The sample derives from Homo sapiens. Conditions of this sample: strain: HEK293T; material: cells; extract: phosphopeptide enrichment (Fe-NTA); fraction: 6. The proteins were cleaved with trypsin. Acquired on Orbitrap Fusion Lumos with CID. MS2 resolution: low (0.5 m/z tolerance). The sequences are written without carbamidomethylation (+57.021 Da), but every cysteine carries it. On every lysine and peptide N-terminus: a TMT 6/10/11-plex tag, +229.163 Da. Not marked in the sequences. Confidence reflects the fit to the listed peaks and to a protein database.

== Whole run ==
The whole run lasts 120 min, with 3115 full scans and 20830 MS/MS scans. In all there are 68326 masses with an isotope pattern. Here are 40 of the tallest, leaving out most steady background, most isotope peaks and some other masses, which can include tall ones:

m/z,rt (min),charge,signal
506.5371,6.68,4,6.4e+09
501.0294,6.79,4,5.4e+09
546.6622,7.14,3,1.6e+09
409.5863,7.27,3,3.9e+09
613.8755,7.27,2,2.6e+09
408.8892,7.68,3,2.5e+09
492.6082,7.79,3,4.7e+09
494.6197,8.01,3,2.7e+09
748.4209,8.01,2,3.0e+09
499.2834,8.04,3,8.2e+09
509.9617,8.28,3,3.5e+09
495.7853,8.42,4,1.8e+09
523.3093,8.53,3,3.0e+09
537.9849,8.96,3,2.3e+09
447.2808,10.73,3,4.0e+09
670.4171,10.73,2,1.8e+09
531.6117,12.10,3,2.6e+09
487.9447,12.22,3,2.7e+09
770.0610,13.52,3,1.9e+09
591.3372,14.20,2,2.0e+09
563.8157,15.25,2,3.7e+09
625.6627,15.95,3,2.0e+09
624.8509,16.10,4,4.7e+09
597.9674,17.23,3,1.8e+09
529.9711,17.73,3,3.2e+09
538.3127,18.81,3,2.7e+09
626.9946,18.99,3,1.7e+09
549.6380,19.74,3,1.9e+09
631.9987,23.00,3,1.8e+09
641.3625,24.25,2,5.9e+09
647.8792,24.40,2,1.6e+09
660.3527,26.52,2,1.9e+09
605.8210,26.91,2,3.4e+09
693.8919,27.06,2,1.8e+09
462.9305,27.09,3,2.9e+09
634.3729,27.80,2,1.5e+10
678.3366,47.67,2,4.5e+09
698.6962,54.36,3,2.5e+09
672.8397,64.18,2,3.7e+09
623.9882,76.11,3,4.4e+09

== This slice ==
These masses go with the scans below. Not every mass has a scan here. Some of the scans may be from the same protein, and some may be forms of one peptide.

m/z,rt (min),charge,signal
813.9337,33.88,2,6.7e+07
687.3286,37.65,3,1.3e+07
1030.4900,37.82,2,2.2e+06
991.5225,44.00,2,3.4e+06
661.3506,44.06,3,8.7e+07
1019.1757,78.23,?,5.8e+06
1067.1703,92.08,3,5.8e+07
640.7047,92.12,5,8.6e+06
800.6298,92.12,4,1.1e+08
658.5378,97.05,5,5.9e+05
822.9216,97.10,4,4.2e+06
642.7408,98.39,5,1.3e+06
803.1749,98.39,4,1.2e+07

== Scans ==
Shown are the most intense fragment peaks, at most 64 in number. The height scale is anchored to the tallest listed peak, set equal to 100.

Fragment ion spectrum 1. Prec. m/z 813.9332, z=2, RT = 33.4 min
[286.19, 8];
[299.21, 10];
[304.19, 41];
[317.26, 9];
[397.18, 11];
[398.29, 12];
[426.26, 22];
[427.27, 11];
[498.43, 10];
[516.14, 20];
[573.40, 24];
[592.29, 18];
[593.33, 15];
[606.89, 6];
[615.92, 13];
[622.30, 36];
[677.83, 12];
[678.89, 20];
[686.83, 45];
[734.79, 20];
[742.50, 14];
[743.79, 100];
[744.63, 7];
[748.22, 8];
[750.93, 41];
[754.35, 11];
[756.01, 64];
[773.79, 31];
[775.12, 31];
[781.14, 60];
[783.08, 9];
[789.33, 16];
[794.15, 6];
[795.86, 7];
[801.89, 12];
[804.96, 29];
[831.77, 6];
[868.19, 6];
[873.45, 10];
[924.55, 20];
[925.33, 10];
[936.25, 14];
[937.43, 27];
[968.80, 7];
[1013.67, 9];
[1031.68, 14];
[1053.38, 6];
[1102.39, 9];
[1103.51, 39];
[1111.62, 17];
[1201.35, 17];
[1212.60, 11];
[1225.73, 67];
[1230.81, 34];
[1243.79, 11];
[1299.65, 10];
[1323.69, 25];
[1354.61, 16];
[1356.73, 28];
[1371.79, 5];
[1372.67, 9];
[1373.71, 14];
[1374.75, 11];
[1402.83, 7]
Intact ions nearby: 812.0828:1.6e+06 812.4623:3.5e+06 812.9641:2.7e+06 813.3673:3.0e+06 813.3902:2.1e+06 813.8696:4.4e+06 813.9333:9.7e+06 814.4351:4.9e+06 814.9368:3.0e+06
Interpreted peaks: y2-H2O (286.19) | y2 (304.19) | b1 (397.18) | y4 (516.14) | y8-H2O^2+ (606.89) | y8^2+ (615.92) | b4 (754.35) | p-H2O^2+ (804.96) | y5 (873.45) | b5-H3PO4 (1013.67) | b5 (1111.62) | b7-H3PO4 (1225.73) | y8 (1230.81) | b7 (1323.69)
Candidate: S(+79.97)PFLKPDER
Reliability: 70%
Competing matches: n/a
Protein: Splicing factor, arginine/serine-rich 19 (SCAF1, Q9H7N4), if the peptide is right

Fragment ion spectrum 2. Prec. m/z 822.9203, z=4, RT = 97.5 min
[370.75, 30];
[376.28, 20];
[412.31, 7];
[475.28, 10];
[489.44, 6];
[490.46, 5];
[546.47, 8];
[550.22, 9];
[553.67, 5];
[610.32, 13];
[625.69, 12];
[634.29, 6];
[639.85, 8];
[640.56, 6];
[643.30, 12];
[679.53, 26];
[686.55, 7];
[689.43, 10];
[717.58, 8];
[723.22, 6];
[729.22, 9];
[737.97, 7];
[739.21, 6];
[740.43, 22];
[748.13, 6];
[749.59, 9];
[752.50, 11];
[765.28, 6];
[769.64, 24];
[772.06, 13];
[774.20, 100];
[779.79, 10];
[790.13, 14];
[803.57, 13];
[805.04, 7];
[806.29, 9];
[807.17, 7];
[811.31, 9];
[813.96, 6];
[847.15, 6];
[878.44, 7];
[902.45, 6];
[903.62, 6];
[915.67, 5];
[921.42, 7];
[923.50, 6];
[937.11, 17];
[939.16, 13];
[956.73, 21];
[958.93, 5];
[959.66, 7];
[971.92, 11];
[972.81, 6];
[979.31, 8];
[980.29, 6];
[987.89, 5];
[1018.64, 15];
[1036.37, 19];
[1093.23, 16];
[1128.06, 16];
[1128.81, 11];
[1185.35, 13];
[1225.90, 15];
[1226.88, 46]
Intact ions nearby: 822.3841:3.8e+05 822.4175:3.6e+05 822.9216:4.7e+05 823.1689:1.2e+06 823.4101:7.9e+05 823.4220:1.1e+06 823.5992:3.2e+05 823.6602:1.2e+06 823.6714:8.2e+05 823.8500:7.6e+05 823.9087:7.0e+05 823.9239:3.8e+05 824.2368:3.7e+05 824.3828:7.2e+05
Interpreted peaks: y5^2+ (370.75) | y1 (376.28) | y6-H3PO4^2+ (412.31) | y2 (475.28) | y3 (546.47) | y4 (643.30) | y5 (740.43) | b6 (878.44) | y6 (921.42) | b18^2+ or b7 (979.31) | b8 or b19^2+ (1036.37) | b21^2+ (1128.06)
Candidate: HIELGVTGGGS(+79.97)PENGDGALLAIT(+79.97)PPAVK
Reliability: 90%
Competing matches: HIELGVT(+79.97)GGGSPENGDGALLAIT(+79.97)PPAVK, probability 5%
The peaks do not settle the modification site.
Protein: Helicase SRCAP (SRCAP, Q6ZRS2)

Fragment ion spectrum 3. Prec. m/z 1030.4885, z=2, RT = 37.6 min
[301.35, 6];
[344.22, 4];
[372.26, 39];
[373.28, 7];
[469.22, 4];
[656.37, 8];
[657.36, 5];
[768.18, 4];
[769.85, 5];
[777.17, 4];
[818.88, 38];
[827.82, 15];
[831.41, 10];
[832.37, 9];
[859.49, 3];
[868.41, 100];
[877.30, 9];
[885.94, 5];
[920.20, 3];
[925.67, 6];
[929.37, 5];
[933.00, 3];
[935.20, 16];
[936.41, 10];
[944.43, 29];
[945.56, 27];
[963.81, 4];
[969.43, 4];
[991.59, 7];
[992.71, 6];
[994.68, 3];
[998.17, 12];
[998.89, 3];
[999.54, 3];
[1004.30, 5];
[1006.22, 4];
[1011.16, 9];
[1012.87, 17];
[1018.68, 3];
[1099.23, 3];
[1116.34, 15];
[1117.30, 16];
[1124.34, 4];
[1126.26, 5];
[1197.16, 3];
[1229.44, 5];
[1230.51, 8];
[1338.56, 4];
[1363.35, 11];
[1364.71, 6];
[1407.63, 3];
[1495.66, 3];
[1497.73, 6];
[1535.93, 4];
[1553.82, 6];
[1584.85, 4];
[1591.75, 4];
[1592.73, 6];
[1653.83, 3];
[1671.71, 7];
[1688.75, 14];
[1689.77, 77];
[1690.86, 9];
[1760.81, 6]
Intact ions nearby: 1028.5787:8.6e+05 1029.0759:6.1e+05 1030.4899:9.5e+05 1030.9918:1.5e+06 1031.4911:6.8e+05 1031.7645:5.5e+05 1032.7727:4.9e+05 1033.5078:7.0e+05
Interpreted peaks: b1 (301.35) | a2 (344.22) | b2 (372.26) | b2 M+1 (373.28) | b3 (469.22) | b7 (831.41) | y9 (935.20) | b8 (944.43) | y10-NH3 (1099.23) | y10 (1116.34) | y11 (1229.44) | y15 (1591.75) | b14 (1653.83) | y16-NH3 (1671.71) | y16 (1688.75)
Candidate: AAPPPPALT(+79.97)PDSQTVDSS
Reliability: 85%
Competing matches: n/a
Protein: Splicing factor, arginine/serine-rich 19 (SCAF1, Q9H7N4)

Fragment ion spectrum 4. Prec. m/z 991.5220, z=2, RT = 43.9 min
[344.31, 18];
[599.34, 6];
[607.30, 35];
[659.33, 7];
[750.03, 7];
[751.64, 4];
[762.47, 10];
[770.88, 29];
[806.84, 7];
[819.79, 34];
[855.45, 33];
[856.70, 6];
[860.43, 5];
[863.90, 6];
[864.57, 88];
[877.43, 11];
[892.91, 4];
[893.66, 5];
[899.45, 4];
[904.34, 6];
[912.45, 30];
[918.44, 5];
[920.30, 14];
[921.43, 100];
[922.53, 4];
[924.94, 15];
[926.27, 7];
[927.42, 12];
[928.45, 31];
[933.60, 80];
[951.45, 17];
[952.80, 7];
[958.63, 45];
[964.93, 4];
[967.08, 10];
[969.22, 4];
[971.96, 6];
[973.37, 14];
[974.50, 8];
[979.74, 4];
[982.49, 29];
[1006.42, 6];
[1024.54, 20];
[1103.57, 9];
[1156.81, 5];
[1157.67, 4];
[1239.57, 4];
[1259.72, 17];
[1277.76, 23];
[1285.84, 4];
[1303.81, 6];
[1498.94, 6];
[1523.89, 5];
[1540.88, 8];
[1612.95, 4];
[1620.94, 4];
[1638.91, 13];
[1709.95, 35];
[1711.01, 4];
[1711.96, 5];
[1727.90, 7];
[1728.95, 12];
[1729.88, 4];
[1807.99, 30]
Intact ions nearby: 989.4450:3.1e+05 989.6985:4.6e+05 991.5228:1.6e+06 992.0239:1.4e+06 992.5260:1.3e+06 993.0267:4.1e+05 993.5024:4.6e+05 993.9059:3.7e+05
Interpreted peaks: b1 (344.31) | y5 (599.34) | b4-H3PO4 (607.30) | y13-H2O^2+ (762.47) | y14^2+ (819.79) | b14-H3PO4^2+ (855.45) | b6-H3PO4 (860.43) | y8 (927.42) | b6 (958.63) | p-H2O^2+ (982.49) | y9 (1024.54) | y11-H2O (1259.72) | y11 (1277.76) | b10-H3PO4 (1285.84) | y13-H2O (1523.89) | y14-H3PO4 (1540.88) | y14-H2O (1620.94) | y14 (1638.91) | b14-H3PO4 (1709.95) | b14-H3PO4 M+1 (1711.01) | b14 (1807.99)
Candidate: NPPS(+79.97)PRPSQLPVLDR
Reliability: 90%
Competing matches: n/a
Protein: Helicase SRCAP (SRCAP, Q6ZRS2)

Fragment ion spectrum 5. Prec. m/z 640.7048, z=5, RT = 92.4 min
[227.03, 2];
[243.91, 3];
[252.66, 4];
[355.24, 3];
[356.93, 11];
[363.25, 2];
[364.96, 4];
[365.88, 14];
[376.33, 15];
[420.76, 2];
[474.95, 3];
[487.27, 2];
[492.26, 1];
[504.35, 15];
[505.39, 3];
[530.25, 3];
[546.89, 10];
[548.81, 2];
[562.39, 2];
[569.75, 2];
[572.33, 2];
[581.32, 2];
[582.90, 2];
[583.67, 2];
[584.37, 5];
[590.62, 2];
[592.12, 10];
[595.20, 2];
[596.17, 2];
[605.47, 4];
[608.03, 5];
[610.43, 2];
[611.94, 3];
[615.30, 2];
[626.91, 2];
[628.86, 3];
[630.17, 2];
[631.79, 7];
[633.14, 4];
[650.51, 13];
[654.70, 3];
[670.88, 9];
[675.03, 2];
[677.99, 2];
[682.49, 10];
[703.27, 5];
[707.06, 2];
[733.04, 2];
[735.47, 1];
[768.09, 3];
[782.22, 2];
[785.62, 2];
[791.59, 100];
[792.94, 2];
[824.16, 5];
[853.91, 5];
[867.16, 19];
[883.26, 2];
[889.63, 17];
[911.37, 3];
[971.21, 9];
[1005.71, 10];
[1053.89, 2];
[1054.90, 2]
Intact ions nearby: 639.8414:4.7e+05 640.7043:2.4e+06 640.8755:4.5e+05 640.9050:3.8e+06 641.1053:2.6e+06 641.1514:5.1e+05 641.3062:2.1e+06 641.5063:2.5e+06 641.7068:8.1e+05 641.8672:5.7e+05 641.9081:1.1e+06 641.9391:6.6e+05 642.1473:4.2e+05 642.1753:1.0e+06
Interpreted peaks: y2^2+ (252.66) | y4^2+ (365.88) | y1 (376.33) | y2 (504.35) | y2 M+1 (505.39) | y8^2+ (546.89) | b3 (605.47) | b19-H3PO4^3+ (791.59) | b12^2+ (853.91) | b13^2+ (889.63) | b14^2+ (971.21) | b15-H3PO4^2+ (1005.71) | b16-H3PO4^2+ (1053.89)
Candidate: FDIYDPFHPTDEAYS(+79.97)PPPAPEQK
Reliability: 98%
Competing matches: n/a
Protein: Splicing factor, arginine/serine-rich 19 (SCAF1, Q9H7N4)

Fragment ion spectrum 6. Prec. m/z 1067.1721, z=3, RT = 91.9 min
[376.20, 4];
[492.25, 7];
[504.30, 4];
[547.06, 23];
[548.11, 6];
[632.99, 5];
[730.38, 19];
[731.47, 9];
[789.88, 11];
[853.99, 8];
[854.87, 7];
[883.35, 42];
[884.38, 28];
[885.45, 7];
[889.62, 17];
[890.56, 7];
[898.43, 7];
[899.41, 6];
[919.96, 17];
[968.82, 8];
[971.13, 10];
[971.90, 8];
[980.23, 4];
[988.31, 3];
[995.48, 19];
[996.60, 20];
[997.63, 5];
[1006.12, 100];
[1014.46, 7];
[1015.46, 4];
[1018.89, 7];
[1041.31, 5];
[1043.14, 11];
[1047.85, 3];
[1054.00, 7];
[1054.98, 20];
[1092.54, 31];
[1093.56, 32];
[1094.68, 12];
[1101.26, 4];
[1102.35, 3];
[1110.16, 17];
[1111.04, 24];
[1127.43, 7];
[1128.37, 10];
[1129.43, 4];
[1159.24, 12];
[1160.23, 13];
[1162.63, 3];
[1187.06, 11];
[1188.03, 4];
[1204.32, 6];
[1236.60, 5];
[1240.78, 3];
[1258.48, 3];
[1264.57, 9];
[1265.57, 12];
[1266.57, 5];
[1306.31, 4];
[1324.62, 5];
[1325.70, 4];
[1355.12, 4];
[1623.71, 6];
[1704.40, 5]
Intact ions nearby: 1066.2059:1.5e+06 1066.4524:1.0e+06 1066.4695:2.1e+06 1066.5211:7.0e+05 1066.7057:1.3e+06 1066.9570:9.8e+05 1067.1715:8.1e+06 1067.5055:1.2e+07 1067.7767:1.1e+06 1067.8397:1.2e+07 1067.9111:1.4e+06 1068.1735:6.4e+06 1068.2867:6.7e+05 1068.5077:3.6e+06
The same neutral mass as scan 5, at another charge. Shared peaks include scan 5's b12^2+, b13^2+, b14^2+, y1, y2 and y8^2+.
Interpreted peaks: y1 (376.20) | b2 (492.25) | y2 (504.30) | y8^2+ (547.06) | y4 (730.38) | y4 M+1 (731.47) | b12^2+ (853.99) | b5 (883.35) | b5 M+1 (884.38) | b13^2+ (889.62) | y6 (898.43) | y14^2+ (919.96) | y15^2+ (968.82) | b14^2+ (971.13) | y7 (995.48) | b16-H3PO4^2+ (1054.00) | y8 (1092.54) | y18-H3PO4^2+ (1110.16) | b7 (1127.43) | y18^2+ (1159.24) | a8 (1236.60) | b8 (1264.57) | y10-H3PO4 (1324.62) | y10-H3PO4 M+1 (1325.70)
Candidate: FDIYDPFHPTDEAYS(+79.97)PPPAPEQK
Reliability: 98%
Competing matches: n/a
Protein: Splicing factor, arginine/serine-rich 19 (SCAF1, Q9H7N4)

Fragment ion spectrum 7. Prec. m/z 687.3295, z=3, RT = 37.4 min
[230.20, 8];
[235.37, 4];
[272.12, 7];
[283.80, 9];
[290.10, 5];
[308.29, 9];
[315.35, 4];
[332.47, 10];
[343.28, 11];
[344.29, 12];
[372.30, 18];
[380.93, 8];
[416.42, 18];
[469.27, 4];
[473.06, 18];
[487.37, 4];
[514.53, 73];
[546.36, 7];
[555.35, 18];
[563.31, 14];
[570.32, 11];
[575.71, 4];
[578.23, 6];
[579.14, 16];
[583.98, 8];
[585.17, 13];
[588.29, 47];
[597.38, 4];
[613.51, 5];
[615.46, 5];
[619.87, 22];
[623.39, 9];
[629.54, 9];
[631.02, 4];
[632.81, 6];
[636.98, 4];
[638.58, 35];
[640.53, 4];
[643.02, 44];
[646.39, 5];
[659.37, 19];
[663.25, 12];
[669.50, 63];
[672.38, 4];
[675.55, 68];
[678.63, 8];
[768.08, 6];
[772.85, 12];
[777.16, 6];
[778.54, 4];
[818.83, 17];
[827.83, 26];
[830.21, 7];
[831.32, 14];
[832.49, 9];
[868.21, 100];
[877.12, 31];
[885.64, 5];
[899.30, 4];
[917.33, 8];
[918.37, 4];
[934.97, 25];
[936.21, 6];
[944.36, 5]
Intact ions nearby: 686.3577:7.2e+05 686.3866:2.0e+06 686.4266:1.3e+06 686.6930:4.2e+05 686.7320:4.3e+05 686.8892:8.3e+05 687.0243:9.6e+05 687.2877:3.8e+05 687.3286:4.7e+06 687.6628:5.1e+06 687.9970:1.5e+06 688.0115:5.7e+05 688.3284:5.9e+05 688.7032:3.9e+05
Same neutral mass as scan 3, at another charge and at about the same time. Shared peaks include scan 3's b2, b3, b7 and b8.
Interpreted peaks: b4^2+ (283.80) | b2 (372.30) | b3 (469.27) | b9-H3PO4^2+ (514.53) | b9^2+ (563.31) | b5 (663.25) | b11^2+ (669.50) | b14-H3PO4^2+ (778.54) | b15-H3PO4^2+ or b14^2+ (827.83) | b7 (831.32) | b7 M+1 (832.49) | b15^2+ (877.12) | b16-H3PO4^2+ (885.64) | b8 (944.36)
Candidate: AAPPPPALT(+79.97)PDSQTVDSS
Reliability: 90%
Competing matches: n/a
Protein: Splicing factor, arginine/serine-rich 19 (SCAF1, Q9H7N4)

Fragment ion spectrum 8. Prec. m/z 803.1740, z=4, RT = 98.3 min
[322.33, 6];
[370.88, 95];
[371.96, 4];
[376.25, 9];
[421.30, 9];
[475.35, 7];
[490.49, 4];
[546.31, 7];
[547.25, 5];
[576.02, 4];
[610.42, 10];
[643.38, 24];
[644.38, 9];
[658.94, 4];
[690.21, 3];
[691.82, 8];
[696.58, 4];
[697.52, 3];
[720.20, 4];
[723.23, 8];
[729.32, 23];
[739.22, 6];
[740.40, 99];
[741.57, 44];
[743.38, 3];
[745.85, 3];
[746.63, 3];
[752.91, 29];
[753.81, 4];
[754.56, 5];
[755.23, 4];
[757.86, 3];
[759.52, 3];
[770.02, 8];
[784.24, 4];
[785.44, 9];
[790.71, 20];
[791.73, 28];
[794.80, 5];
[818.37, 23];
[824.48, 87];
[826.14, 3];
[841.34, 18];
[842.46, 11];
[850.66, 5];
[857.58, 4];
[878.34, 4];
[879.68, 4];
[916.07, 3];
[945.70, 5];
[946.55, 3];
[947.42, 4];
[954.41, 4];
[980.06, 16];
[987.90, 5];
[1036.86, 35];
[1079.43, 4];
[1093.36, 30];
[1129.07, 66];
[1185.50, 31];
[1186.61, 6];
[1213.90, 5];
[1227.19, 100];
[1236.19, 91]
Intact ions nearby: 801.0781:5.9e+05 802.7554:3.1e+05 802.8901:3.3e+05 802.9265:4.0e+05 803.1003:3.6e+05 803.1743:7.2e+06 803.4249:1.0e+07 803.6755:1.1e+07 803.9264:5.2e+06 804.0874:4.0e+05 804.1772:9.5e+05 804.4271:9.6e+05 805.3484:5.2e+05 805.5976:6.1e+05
Against scan 2, this peptide measures about 78.99 Da lighter. The peaks in common include scan 2's b6, y1, y2, y3, y4, y5 and y5^2+.
Interpreted peaks: y5^2+ (370.88) | y1 (376.25) | y6^2+ (421.30) | y2 (475.35) | y3 (546.31) | b11-H3PO4^2+ (610.42) | y4 (643.38) | y4 M+1 (644.38) | b12-H3PO4^2+ (658.94) | b13-H3PO4^2+ or y5-NH3 (723.23) | y5 (740.40) | y5 M+1 (741.57) | y6 (841.34) | y6 M+1 (842.46) | b6 (878.34) | b16^2+ (916.07) | b18^2+ (980.06) | b19^2+ (1036.86) | b21-H3PO4^2+ (1079.43) | b20^2+ or b9 (1093.36) | b22^2+ (1185.50)
Candidate: HIELGVTGGGS(+79.97)PEN(+0.98)GDGALLAITPPAVK
Reliability: 90%
Competing matches: n/a
Protein: Helicase SRCAP (SRCAP, Q6ZRS2)

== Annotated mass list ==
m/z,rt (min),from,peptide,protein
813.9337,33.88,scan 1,S(+79.97)PFLKPDER (uncertain),"SCAF1, if the peptide is right"
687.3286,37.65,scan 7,AAPPPPALT(+79.97)PDSQTVDSS,SCAF1
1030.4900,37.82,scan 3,AAPPPPALT(+79.97)PDSQTVDSS,SCAF1
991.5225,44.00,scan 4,NPPS(+79.97)PRPSQLPVLDR,SRCAP
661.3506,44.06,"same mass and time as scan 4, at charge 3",NPPS(+79.97)PRPSQLPVLDR,SRCAP
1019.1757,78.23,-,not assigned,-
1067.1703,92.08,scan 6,FDIYDPFHPTDEAYS(+79.97)PPPAPEQK,SCAF1
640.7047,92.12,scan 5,FDIYDPFHPTDEAYS(+79.97)PPPAPEQK,SCAF1
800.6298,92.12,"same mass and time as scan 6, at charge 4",FDIYDPFHPTDEAYS(+79.97)PPPAPEQK,SCAF1
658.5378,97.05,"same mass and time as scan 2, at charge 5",HIELGVTGGGS(+79.97)PENGDGALLAIT(+79.97)PPAVK (site uncertain),SRCAP
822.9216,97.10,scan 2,HIELGVTGGGS(+79.97)PENGDGALLAIT(+79.97)PPAVK (site uncertain),SRCAP
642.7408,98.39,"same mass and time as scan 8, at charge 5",HIELGVTGGGS(+79.97)PEN(+0.98)GDGALLAITPPAVK,SRCAP
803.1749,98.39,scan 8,HIELGVTGGGS(+79.97)PEN(+0.98)GDGALLAITPPAVK,SRCAP

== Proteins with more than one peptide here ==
- Scans 2, 4 and 8: 2 peptides of Helicase SRCAP (SRCAP, Q6ZRS2). These scans cover residues 2830-2857 and 3013-3027 of its 3230 residues.
- Scans 3, 5, 6 and 7: 2 peptides of Splicing factor, arginine/serine-rich 19 (SCAF1, Q9H7N4). These scans cover residues 225-247 and 981-998 of its 1312 residues. Scan 1 may belong here too.